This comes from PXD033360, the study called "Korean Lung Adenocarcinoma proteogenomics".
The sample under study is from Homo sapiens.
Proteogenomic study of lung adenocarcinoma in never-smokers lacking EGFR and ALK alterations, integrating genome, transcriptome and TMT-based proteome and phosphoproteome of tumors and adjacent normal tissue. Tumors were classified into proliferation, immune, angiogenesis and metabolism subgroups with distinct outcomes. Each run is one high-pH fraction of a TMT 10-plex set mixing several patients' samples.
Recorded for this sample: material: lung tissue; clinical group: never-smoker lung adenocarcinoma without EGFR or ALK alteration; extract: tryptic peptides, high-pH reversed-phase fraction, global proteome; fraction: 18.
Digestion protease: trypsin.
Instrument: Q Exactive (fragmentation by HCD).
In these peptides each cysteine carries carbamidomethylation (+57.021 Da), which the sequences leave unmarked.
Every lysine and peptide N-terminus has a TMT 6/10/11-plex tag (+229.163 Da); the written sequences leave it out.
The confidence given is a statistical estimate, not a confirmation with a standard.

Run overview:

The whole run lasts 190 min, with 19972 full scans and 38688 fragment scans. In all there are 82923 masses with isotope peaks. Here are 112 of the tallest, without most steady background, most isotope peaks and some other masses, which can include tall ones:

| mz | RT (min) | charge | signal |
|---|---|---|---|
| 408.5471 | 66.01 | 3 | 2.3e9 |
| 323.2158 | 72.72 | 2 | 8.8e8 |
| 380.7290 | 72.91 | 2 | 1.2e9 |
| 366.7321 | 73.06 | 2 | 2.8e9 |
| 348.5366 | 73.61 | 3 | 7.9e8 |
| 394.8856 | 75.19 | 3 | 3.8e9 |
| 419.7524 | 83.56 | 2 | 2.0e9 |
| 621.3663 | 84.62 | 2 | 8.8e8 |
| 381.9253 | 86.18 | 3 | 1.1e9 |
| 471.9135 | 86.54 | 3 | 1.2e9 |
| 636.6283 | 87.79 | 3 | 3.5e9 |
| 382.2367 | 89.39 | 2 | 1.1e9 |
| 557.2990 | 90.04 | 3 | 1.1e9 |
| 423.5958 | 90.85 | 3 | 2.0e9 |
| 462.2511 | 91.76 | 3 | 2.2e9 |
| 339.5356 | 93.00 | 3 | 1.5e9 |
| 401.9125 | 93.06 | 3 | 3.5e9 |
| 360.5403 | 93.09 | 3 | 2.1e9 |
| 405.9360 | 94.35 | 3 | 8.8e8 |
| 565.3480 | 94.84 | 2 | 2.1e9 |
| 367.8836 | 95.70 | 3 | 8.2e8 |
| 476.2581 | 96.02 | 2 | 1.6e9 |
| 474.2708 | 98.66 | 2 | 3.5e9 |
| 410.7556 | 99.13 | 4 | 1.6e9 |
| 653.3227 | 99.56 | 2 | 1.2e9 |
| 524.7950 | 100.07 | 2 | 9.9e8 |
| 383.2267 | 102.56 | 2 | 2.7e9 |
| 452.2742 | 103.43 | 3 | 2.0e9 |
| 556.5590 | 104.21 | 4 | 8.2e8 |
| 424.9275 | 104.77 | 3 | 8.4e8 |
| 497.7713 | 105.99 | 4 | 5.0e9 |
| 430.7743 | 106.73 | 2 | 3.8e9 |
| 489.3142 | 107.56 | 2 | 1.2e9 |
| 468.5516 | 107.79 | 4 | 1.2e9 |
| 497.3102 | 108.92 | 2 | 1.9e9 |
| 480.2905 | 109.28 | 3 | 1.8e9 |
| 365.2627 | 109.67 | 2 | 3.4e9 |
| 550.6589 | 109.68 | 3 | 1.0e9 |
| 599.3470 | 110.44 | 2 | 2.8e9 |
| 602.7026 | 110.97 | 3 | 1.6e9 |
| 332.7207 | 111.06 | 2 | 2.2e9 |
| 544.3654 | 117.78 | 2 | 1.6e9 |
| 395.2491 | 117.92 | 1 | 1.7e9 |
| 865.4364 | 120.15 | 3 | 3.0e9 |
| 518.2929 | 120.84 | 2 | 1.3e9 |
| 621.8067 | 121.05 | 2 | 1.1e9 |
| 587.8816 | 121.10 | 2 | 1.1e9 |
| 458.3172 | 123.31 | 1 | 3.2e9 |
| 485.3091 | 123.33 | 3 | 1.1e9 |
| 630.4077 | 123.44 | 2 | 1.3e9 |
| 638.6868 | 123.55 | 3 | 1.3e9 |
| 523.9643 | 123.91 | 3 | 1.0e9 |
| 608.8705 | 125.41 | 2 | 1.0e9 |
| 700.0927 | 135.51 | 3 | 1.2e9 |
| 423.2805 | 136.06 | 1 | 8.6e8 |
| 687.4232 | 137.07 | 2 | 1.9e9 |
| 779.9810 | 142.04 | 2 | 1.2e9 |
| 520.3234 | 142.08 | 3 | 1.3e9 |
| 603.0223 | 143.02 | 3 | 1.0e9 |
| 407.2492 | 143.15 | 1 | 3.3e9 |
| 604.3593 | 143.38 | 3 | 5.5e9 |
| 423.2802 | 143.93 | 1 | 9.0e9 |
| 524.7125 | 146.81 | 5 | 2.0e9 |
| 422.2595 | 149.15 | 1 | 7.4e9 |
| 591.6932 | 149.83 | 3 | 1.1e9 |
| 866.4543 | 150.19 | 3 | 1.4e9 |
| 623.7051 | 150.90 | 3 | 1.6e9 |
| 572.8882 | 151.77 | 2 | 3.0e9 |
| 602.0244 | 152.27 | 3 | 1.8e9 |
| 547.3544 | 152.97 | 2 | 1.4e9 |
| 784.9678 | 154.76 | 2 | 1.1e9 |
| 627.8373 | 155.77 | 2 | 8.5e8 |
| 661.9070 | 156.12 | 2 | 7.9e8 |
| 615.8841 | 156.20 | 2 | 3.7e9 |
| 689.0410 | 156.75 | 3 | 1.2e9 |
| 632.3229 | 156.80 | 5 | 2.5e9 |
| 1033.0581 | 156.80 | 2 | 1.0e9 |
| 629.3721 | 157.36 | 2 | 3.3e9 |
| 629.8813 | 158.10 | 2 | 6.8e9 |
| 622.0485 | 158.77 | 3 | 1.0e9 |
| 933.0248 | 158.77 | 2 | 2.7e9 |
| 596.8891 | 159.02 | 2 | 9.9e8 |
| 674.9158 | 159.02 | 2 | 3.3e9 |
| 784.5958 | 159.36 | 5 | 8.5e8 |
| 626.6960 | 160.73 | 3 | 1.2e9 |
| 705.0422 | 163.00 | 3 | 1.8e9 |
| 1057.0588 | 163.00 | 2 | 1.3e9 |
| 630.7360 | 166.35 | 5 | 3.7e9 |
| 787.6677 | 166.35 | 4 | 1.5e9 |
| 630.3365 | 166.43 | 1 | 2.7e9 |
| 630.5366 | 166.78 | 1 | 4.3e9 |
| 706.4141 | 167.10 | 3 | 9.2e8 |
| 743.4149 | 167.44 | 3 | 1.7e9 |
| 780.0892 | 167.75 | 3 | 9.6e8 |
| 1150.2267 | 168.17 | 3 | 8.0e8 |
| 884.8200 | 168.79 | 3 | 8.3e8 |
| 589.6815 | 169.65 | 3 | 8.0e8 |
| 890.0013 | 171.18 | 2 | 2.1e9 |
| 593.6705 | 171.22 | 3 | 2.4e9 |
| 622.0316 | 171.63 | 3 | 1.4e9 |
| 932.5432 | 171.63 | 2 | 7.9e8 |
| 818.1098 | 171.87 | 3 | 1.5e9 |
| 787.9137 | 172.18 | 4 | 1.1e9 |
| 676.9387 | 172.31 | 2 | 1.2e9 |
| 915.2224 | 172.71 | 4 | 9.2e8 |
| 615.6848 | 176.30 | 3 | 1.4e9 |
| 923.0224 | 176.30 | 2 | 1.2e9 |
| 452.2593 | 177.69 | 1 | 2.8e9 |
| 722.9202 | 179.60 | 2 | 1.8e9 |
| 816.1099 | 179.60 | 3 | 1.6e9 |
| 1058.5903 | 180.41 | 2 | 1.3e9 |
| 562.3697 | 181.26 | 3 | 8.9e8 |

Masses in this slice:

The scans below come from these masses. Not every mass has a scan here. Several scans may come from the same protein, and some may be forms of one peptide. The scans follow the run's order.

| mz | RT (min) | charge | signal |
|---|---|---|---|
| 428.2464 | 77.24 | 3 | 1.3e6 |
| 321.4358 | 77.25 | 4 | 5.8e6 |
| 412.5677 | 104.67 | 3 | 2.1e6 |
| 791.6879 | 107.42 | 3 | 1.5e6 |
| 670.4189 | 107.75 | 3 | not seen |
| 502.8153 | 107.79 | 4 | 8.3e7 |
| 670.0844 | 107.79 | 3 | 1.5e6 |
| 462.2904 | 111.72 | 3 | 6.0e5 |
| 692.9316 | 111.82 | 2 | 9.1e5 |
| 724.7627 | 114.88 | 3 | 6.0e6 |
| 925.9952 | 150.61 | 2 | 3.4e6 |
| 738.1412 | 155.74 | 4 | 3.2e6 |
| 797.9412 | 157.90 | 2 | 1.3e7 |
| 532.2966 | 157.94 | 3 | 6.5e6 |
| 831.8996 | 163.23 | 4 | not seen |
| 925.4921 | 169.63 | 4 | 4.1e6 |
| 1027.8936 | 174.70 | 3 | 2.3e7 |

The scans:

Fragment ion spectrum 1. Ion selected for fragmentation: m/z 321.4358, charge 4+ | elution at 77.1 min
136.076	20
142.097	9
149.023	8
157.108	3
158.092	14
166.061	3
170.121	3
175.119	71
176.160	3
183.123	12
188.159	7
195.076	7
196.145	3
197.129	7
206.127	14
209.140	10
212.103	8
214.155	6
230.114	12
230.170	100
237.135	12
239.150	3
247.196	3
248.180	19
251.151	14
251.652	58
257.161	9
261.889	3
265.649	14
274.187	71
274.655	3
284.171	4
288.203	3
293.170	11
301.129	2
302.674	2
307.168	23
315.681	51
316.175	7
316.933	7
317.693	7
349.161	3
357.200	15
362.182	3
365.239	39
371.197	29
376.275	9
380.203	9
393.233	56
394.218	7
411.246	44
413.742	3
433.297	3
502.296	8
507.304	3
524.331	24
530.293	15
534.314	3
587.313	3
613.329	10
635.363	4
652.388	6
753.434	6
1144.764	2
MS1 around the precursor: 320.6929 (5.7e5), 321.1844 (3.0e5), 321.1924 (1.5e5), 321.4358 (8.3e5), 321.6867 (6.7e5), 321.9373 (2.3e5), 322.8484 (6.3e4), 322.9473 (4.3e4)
Fragment annotation: whole tag at 230.170 | y2 at 274.187 | y1 at 175.119 | b1 at 393.233 | y3 at 411.246 | a1 at 365.239 | b4-H2O++ at 371.197 | y4 at 524.331 | b3-H2O++ at 307.168 | immonium Y at 136.076 | b2 at 530.293 | y3++ at 206.127 | b2++ at 265.649 | int(IH) at 251.151 | y1-NH3 at 158.092 | int(HV) at 237.135 | int(TQ) at 230.114 | int(HV-CO) at 209.140 | b3-H2O at 613.329 | b4++ at 380.203 | y2-NH3 at 257.161 | a2 at 502.296 | int(TQ-H2O) at 212.103 | b3++ at 316.175 | y3-NH3 at 394.218 | precursor-H2O++++ at 316.933 | y5 at 652.388 | y6 at 753.434 | y5-NH3 at 635.363 | y1-H2O at 157.108 | y4-NH3 at 507.304
Top hit: YHTQIHVR - very strong, 99%

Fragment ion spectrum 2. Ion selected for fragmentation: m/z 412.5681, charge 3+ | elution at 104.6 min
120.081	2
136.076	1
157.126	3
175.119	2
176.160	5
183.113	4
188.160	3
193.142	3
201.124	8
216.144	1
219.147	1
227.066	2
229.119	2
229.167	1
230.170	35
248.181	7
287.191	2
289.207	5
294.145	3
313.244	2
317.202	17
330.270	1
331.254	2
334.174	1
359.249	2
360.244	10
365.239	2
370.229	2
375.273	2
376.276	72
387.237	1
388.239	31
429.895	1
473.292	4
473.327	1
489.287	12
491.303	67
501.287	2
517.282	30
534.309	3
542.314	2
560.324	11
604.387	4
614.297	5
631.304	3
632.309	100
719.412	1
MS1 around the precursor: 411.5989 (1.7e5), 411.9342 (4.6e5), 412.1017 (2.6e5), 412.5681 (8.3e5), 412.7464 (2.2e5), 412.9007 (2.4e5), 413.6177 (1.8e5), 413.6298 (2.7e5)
Fragment annotation: b4 at 632.309 | y1 at 376.276 | y2 at 491.303 | whole tag at 230.170 | b2 at 388.239 | b3 at 517.282 | b1 at 317.202 | a3 at 489.287 | a2 at 360.244 | int(DL-CO) at 201.124 | a1 at 289.207 | b4-H2O at 614.297 | y3 at 604.387 | y2-H2O at 473.292 | y1-NH3 at 359.249 | b2-H2O at 370.229 | int(DL) at 229.119 | y4 at 719.412
Top hit: SAEDLDK - very strong, 99%

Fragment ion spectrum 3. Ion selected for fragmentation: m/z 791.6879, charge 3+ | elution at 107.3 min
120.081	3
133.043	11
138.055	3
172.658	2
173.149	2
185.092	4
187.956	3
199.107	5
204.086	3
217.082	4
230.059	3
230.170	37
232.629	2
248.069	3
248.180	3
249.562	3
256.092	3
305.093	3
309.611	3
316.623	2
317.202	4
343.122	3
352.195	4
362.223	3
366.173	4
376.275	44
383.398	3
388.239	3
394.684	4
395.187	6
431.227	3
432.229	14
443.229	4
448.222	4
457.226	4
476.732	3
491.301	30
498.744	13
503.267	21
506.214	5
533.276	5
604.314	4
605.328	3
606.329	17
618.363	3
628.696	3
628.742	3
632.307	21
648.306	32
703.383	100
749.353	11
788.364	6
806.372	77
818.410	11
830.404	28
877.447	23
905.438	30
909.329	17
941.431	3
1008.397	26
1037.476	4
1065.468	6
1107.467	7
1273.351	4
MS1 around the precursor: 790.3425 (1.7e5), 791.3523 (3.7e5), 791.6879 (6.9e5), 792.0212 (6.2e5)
Fragment annotation: y4 at 703.383 | b6 at 806.372 | y1 at 376.275 | whole tag at 230.170 | b4 at 648.306 | y2 at 491.301 | b7 at 905.438 | a7 at 877.447 | y3 at 606.329 | b2 at 432.229 | immonium C(cam) at 133.043 | y5 at 818.410 | b5 at 749.353 | b8 at 1065.468 | b6-H2O at 788.364 | b3 at 533.276 | y4++ at 352.195 | a8 at 1037.476 | b1 at 317.202 | int(DT) at 217.082 | int(CS) at 248.069 | int(CS-H2O) at 230.059 | int(CSG) at 305.093
Top hit: SDTDTGVCSGTDEDPDDK picked at isotope +1 - very strong, 99%

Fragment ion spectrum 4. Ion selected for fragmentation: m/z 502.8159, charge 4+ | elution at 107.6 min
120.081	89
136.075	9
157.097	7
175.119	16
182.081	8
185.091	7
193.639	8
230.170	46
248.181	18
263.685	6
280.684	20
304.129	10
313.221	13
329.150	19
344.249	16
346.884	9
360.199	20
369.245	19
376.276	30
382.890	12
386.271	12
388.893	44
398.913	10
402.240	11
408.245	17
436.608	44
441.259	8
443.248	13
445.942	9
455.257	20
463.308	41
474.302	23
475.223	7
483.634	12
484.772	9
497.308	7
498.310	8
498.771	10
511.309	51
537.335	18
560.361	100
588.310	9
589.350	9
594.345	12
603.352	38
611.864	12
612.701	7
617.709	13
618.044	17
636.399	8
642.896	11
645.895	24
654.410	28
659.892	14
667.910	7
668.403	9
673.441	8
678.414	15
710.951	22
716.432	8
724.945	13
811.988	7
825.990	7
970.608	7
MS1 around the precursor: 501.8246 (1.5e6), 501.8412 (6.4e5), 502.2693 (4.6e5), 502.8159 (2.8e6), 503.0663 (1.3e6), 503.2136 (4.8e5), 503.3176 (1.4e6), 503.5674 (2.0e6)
Fragment annotation: y3 at 560.361 | b8-NH3++ at 511.309 | whole tag at 230.170 | y2 at 463.308 | b10-NH3++ at 603.352 | y1 at 376.276 | y3++ at 280.684 | b3-NH3 at 537.335 | b10+++ at 408.245 | y11++ at 678.414 | b11-NH3++ at 659.892 | b12++ at 724.945 | b10++ at 611.864 | b12+++ at 483.634 | b1 at 386.271 | y10++ at 642.896 | b8+++ at 346.884 | b11+++ at 445.942 | b11++ at 668.403 | b1++ at 193.639 | b12-NH3++ at 716.432 | precursor-H2O++++ at 498.310 | y4 at 673.441 | b4-NH3 at 636.399 | int(PS) at 185.091 | y14++ at 811.988 | y7 at 970.608 | int(PS-CO) at 157.097
Top hit: RPAVASARPSILPSK - very strong, 99%

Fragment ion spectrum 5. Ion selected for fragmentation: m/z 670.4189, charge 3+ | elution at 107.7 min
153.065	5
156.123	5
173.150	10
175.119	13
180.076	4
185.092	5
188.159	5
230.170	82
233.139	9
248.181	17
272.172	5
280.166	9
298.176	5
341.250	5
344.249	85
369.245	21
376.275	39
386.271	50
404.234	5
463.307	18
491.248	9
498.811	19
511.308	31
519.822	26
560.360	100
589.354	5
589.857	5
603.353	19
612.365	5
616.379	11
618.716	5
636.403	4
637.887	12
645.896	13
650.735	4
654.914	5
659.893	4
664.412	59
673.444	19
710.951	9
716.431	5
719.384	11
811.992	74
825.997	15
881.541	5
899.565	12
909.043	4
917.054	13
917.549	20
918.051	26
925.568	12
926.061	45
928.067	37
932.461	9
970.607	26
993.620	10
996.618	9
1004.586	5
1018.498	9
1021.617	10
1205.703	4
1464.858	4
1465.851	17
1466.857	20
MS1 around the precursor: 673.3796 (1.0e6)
Fragment annotation: y3 at 560.360 | whole tag at 230.170 | y14++ at 811.992 | precursor-NH3+++ at 664.412 | b1 at 386.271 | y1 at 376.275 | b8-NH3++ at 511.308 | b8++ at 519.822 | y7 at 970.607 | b10-NH3++ at 603.353 | y4 at 673.444 | y2 at 463.307 | b8-NH3 at 1021.617 | int(PSI-H2O) at 280.166 | int(PS) at 185.092 | y3-NH3++ at 272.172 | b12-NH3++ at 716.431 | int(PSI) at 298.176 | b4-NH3 at 636.403 | b11-NH3++ at 659.893 | b10-NH3 at 1205.703
Top hit: RPAVASARPSILPSK picked at isotope +1 - strong, 90%

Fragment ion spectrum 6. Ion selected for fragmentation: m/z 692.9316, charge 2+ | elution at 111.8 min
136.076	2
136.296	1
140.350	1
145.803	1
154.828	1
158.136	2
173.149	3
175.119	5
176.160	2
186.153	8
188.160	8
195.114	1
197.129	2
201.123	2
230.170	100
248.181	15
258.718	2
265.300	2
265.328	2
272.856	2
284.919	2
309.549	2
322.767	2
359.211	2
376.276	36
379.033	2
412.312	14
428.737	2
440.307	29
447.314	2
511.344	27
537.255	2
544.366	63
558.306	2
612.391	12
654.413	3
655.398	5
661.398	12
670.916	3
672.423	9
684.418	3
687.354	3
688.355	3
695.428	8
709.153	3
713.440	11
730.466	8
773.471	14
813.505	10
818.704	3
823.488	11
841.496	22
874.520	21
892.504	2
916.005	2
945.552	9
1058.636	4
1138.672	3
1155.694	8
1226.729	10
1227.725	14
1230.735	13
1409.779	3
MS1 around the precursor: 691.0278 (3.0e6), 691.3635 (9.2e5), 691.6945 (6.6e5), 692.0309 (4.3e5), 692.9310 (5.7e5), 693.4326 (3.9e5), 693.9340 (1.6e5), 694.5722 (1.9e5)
Fragment annotation: whole tag at 230.170 | y3 at 544.366 | y1 at 376.276 | b2 at 440.307 | b3 at 511.344 | b6 at 841.496 | y6 at 874.520 | y5 at 773.471 | a2 at 412.312 | b4 at 612.391 | b6-H2O at 823.488 | b5 at 713.440 | a6 at 813.505 | y7 at 945.552 | y4 at 672.423 | b5-H2O at 695.428 | y4-NH3 at 655.398 | y8 at 1058.636 | precursor-NH3++ at 684.418 | y4-H2O at 654.413 | y2 at 447.314
Top hit: PLATTQPAK - very strong, 99%

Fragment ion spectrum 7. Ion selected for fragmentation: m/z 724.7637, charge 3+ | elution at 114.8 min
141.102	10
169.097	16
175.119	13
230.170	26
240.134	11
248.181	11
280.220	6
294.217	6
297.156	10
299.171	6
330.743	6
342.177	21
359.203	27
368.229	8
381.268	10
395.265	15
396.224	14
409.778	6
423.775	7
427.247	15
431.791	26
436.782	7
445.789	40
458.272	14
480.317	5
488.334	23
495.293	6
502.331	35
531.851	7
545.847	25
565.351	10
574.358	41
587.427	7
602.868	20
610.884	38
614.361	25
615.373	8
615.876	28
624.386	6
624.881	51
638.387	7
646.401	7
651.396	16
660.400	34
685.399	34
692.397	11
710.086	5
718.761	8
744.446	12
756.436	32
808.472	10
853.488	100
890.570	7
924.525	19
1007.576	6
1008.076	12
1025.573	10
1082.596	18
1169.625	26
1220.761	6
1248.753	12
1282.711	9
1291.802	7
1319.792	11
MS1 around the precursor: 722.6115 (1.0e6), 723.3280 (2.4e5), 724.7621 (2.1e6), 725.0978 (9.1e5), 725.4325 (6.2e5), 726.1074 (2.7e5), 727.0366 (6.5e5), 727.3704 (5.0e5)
Fragment annotation: y9 at 853.488 | b8++ at 624.881 | b7++ at 574.358 | b4++ at 445.789 | b5++ at 502.331 | b9++ at 660.400 | y7 at 685.399 | y8 at 756.436 | b8-H2O++ at 615.876 | y3 at 359.203 | y13 at 1169.625 | whole tag at 230.170 | y6 at 614.361 | b6++ at 545.847 | y3-NH3 at 342.177 | y10 at 924.525 | y12 at 1082.596 | int(AP) at 169.097 | b9-H2O++ at 651.396 | y9++ at 427.247 | b3++ at 395.265 | y4 at 458.272 | int(PAAGV) at 396.224 | y1 at 175.119 | b11++ at 744.446 | b8 at 1248.753 | int(APA) at 240.134 | b9 at 1319.792 | b13++ at 808.472 | int(PAAG) at 297.156 | y11 at 1025.573 | b7-H2O++ at 565.351 | int(AP-CO) at 141.102 | y14 at 1282.711 | precursor-H2O+++ at 718.761 | b1 at 587.427 | a9 at 1291.802 | b4 at 890.570 | b4-H2O++ at 436.782 | int(PAAGVV) at 495.293 | a8 at 1220.761 | y6-NH3++ at 299.171 | b1++ at 294.217
Top hit: KTTTLSGTAPAAGVVPSR - very strong, 99%

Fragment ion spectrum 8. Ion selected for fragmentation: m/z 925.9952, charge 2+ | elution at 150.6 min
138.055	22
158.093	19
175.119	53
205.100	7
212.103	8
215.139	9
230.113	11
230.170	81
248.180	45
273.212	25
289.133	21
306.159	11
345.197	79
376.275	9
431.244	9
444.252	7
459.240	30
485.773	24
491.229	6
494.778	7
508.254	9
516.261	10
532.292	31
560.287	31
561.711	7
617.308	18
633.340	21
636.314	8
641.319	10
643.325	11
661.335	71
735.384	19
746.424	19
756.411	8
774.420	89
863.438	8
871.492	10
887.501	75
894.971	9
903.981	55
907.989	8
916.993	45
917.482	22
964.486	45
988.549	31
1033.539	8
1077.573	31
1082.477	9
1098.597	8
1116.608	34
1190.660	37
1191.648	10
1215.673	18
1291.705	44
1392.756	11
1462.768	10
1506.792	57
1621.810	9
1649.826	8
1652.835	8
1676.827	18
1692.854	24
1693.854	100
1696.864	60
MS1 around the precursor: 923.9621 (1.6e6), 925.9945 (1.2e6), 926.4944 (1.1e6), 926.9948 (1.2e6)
Fragment annotation: b5 at 774.420 | whole tag at 230.170 | b1 at 345.197 | b6 at 887.501 | b4 at 661.335 | y13 at 1506.792 | y1 at 175.119 | precursor-H2O++ at 916.993 | y8 at 964.486 | y11 at 1291.705 | y10 at 1190.660 | b8 at 1116.608 | a3 at 532.292 | y9 at 1077.573 | b3 at 560.287 | b7 at 988.549 | b2 at 459.240 | precursor-NH3++ at 917.482 | y2-NH3 at 289.133 | a4 at 633.340 | y1-NH3 at 158.093 | y6 at 735.384 | a5 at 746.424 | b9 at 1215.673 | b4-H2O at 643.325 | int(TQ) at 230.113 | y12 at 1392.756 | y2 at 306.159 | y4 at 508.254 | int(TL) at 215.139 | a2 at 431.244 | b8-H2O at 1098.597 | y5 at 636.314 | int(TQ-H2O) at 212.103 | y7 at 863.438 | b5-H2O at 756.411 | y4-NH3 at 491.229
Top hit: DNTTLLTQVQTTMR - very strong, 99%

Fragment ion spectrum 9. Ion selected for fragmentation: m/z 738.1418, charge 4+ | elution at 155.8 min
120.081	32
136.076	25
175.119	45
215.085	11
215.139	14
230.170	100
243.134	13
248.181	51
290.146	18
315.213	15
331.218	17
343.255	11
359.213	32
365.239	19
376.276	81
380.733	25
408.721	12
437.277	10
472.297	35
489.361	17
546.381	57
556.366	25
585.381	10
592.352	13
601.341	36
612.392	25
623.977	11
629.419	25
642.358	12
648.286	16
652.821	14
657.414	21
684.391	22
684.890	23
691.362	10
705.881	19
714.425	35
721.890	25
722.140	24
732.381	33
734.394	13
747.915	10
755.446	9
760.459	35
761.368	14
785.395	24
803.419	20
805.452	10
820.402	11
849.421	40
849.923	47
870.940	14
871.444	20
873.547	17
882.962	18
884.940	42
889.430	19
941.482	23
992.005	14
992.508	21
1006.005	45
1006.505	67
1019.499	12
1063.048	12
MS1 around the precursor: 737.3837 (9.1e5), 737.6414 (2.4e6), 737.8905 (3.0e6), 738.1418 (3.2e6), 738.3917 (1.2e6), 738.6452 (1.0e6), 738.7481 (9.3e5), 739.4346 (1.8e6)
Fragment annotation: whole tag at 230.170 | y1 at 376.276 | b16++ 13C at 1006.505 | y3 at 546.381 | b13++ 13C at 849.923 | b16++ at 1006.005 | b14++ at 884.940 | b13++ at 849.421 | b3 at 601.341 | y5-CH4SO at 760.459 | b2 at 472.297 | b4 at 732.381 | b1 at 359.213 | b12++ at 785.395 | b15++ at 941.482 | b5 at 803.419 | y6-CH4SO at 873.547 | y2 at 489.361 | a1 at 331.218 | b9++ at 652.821 | b7 at 1019.499
Top hit: EIEMASEERPPAQALEIM(+15.99)MGLK picked at isotope +2 - weak, 55% or EIEMASEERPPAQALEIMM(+15.99)GLK picked at isotope +2 - weak, 45%
Too few site-determining ions to place the modification firmly.

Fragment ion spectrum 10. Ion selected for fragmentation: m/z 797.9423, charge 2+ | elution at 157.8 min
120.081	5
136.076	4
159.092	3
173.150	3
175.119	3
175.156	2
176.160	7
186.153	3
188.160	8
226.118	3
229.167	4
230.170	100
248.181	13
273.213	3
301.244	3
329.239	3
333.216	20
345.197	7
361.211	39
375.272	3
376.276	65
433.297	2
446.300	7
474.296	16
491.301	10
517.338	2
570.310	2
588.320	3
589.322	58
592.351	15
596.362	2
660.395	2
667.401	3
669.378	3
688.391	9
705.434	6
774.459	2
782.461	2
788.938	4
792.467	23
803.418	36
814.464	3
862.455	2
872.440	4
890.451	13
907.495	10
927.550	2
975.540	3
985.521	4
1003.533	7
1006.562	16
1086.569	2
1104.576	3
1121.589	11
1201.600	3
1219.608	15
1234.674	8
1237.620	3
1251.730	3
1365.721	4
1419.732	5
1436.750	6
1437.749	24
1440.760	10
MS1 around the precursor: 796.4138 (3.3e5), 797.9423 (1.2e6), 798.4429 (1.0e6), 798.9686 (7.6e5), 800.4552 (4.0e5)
Fragment annotation: whole tag at 230.170 | y1 at 376.276 | b3 at 589.322 | b1 at 361.211 | b5 at 803.418 | y5 at 792.467 | a1 at 333.216 | b2 at 474.296 | y7 at 1006.562 | y3 at 592.351 | b9 at 1219.608 | b6 at 890.451 | y8 at 1121.589 | y6 at 907.495 | y2 at 491.301 | b4 at 688.391 | y9 at 1234.674 | b7 at 1003.533 | a2 at 446.300 | y4 at 705.434 | precursor-H2O++ at 788.938 | b6-H2O at 872.440 | b7-H2O at 985.521 | b8 at 1104.576 | a7 at 975.540 | b9-H2O at 1201.600 | a6 at 862.455 | b8-H2O at 1086.569 | a4 at 660.395 | y5-H2O at 774.459
Top hit: MIDVDSLTDK - very strong, 99%

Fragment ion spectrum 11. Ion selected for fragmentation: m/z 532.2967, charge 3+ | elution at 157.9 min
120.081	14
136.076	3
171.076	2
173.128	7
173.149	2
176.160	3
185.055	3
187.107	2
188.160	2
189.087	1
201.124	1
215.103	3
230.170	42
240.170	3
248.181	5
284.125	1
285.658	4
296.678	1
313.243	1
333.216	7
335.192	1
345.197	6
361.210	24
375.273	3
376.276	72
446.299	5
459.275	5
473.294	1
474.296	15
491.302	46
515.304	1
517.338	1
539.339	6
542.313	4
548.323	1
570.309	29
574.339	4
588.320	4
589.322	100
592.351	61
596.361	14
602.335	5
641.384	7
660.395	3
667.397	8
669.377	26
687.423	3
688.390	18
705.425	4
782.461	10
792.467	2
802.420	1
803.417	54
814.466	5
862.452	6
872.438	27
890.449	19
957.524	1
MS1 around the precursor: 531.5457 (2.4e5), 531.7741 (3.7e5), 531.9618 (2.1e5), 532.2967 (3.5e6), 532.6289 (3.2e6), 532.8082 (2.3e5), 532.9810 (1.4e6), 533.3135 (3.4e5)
The same neutral mass as scan 10, at another charge and at about the same time. Recurring here: scan 10's b3, b4, b5, b6, y1, y2, y3 and y5.
Fragment annotation: b3 at 589.322 | y1 at 376.276 | y3 at 592.351 | b5 at 803.417 | y2 at 491.302 | whole tag at 230.170 | b6-H2O at 872.438 | b1 at 361.210 | b6 at 890.449 | b4 at 688.390 | b2 at 474.296 | int(SL-CO) at 173.128 | a1 at 333.216 | a6 at 862.452 | a2 at 446.299 | y3-H2O at 574.339 | int(DV) at 215.103 | a4 at 660.395 | y4-H2O at 687.423 | int(DV-CO) at 187.107 | y5 at 792.467 | y3++ at 296.678 | y2-H2O at 473.294 | int(SL) at 201.124
Top hit: MIDVDSLTDK - very strong, 99%

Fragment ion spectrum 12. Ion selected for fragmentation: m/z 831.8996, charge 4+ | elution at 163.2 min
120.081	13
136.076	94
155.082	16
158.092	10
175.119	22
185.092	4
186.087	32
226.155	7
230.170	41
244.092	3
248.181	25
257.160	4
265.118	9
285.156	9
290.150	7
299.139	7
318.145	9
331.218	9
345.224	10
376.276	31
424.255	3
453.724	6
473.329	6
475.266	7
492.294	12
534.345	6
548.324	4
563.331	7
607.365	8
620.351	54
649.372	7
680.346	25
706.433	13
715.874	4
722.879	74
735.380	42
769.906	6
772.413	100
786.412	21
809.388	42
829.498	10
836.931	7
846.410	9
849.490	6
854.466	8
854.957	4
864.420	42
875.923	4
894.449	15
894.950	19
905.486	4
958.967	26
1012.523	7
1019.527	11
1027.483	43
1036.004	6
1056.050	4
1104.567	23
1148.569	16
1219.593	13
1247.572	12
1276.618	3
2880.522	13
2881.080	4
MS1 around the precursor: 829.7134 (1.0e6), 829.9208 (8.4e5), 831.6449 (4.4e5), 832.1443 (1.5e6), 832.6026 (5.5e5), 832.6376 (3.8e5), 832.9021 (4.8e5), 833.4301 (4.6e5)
Fragment annotation: immonium Y at 136.076 | y6 at 620.351 | y9 at 1027.483 | b5 at 809.388 | y7 at 735.380 | y8 at 864.420 | whole tag at 230.170 | b4 at 680.346 | y1 at 175.119 | b8 at 1148.569 | immonium F at 120.081 | y11 at 1247.572 | y4 at 492.294 | b7 at 1019.527 | y3 at 345.224 | y1-NH3 at 158.092 | y8-H2O at 846.410 | b1 at 331.218 | y4-NH3 at 475.266 | y5 at 563.331 | int(DGA) at 244.092 | b10 at 1276.618
Top hit: TFSDEPLEAGMIVTDEP(+15.99)GYYEDGAFGIR - weak, 55% or TFSDEPLEAGM(+15.99)IVTDEPGYYEDGAFGIR - very weak, 30%
Too few site-determining ions to place the modification firmly.

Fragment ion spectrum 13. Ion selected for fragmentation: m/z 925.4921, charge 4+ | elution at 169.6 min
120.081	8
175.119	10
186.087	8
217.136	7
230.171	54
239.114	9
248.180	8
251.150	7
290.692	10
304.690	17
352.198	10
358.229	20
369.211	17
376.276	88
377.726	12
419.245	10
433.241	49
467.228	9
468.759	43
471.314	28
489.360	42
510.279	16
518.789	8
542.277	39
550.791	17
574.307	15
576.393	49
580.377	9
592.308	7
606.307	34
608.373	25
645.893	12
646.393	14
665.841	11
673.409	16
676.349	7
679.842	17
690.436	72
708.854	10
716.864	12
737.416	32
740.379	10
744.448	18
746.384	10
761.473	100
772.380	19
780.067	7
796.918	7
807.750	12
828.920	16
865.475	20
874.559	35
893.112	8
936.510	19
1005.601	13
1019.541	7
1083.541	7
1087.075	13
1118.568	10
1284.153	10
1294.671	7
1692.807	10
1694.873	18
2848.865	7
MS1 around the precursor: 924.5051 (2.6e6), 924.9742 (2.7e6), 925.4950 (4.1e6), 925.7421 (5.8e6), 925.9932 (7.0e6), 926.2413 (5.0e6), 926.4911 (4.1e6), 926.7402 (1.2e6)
Fragment annotation: y5 at 761.473 | y1 at 376.276 | y4 at 690.436 | whole tag at 230.171 | y3 at 576.393 | b5++ at 433.241 | b6++ at 468.759 | y2 at 489.360 | b7++ at 542.277 | y6 at 874.559 | b8++ at 606.307 | b4 at 737.416 | b2 at 471.314 | b3 at 608.373 | b5 at 865.475 | b1 at 358.229 | b6 at 936.510 | b11++ at 772.380 | y5-NH3 at 744.448 | b9++ at 679.842 | b3++ at 304.690 | b4++ at 369.211 | b12++ at 828.920 | y4-NH3 at 673.409 | y7 at 1005.601 | b17++ at 1118.568 | int(LTH) at 352.198 | int(TH) at 239.114 | a3 at 580.377 | int(THLD) at 467.228 | immonium F at 120.081 | int(GQ) at 186.087 | int(LH) at 251.150 | b7 at 1083.541 | b9-CH4SO at 1294.671
Top hit: QLHEQAM(+15.99)QFGQLLTHLDTTQQMIANSLK - very strong, 99%

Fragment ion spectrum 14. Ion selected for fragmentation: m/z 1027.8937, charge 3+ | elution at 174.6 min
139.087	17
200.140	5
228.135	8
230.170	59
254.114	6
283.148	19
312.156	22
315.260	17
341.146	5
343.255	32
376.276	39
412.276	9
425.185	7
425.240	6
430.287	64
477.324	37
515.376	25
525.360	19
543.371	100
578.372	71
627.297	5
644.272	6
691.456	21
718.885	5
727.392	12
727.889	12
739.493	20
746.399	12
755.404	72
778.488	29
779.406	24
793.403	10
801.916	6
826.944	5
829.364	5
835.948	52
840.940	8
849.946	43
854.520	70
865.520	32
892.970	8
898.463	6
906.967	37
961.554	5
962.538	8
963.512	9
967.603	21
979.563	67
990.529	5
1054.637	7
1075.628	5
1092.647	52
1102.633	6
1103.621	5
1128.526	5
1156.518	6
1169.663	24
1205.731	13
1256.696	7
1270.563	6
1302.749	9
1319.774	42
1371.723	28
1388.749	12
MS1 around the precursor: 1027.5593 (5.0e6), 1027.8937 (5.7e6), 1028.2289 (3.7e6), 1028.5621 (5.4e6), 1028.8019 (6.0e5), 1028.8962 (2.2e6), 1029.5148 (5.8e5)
Fragment annotation: b3 at 543.371 | y3 at 578.372 | b6 at 854.520 | y7 at 979.563 | b2 at 430.287 | whole tag at 230.170 | y8 at 1092.647 | y10 at 1319.774 | y1 at 376.276 | y2 at 477.324 | y6 at 865.520 | b1 at 343.255 | y5 at 778.488 | b11 at 1371.723 | a3 at 515.376 | b9 at 1169.663 | int(PVD) at 312.156 | b7 at 967.603 | y4 at 691.456 | b5 at 739.493 | b3-H2O at 525.360 | a1 at 315.260 | y9 at 1205.731 | b2-H2O at 412.276 | y10-NH3 at 1302.749 | int(LN) at 228.135 | y7-NH3 at 962.538 | b8 at 1054.637 | b10 at 1256.696 | int(IPVD) at 425.240 | y7-H2O at 961.554 | y8-NH3 at 1075.628 | int(PVDISD) at 627.297 | int(LN-CO) at 200.140
Top hit: ISIPVDISDSDM(+15.99)MLNIINSSITTK - weak, 60% or ISIPVDISDSDMM(+15.99)LNIINSSITTK - very weak, 30%
Too few site-determining ions to place the modification firmly.

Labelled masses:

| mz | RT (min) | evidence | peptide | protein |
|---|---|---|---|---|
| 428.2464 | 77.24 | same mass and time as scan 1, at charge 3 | YHTQIHVR | WDR44 |
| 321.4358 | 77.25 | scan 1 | YHTQIHVR | WDR44 |
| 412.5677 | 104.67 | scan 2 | SAEDLDK | GSTA1 (or a close relative) |
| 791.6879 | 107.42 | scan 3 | SDTDTGVCSGTDEDPDDK picked at isotope +1 | WDR44 |
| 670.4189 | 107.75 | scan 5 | RPAVASARPSILPSK picked at isotope +1 | MAP4 |
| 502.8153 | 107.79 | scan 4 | RPAVASARPSILPSK | MAP4 |
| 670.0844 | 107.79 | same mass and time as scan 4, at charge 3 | RPAVASARPSILPSK | MAP4 |
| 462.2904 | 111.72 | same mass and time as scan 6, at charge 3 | PLATTQPAK | MAP4 |
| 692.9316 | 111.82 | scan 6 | PLATTQPAK | MAP4 |
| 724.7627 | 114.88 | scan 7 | KTTTLSGTAPAAGVVPSR | MAP4 |
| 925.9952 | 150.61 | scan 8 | DNTTLLTQVQTTMR | DCTN2 |
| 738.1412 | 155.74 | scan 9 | EIEMASEERPPAQALEIM(+15.99)MGLK picked at isotope +2 (site uncertain) | MAP4 |
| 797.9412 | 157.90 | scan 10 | MIDVDSLTDK | XPNPEP1 |
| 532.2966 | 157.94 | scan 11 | MIDVDSLTDK | XPNPEP1 |
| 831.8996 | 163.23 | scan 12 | TFSDEPLEAGMIVTDEP(+15.99)GYYEDGAFGIR (site uncertain) | XPNPEP1 |
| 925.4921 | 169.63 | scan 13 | QLHEQAM(+15.99)QFGQLLTHLDTTQQMIANSLK | DCTN2 |
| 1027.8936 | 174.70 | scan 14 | ISIPVDISDSDM(+15.99)MLNIINSSITTK (site uncertain) | CCT3 |

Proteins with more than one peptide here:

- Scans 1 and 3: 2 peptides of WD repeat-containing protein 44 (WDR44, Q5JSH3). These scans cover residues 574-591 and 726-733 of its 913 residues.
- Scans 4, 5, 6, 7 and 9: 4 peptides of Microtubule-associated protein 4 (MAP4, P27816). These scans cover residues 225-246, 703-711, 755-769 and 871-888 of its 1152 residues.
- Scans 8 and 13: 2 peptides of Dynactin subunit 2 (DCTN2, Q13561). These scans cover residues 338-379 of its 401 residues.
- Scans 10, 11 and 12: 2 peptides of Xaa-Pro aminopeptidase 1 (XPNPEP1, Q9NQW7). These scans cover residues 508-535 and 571-580 of its 623 residues.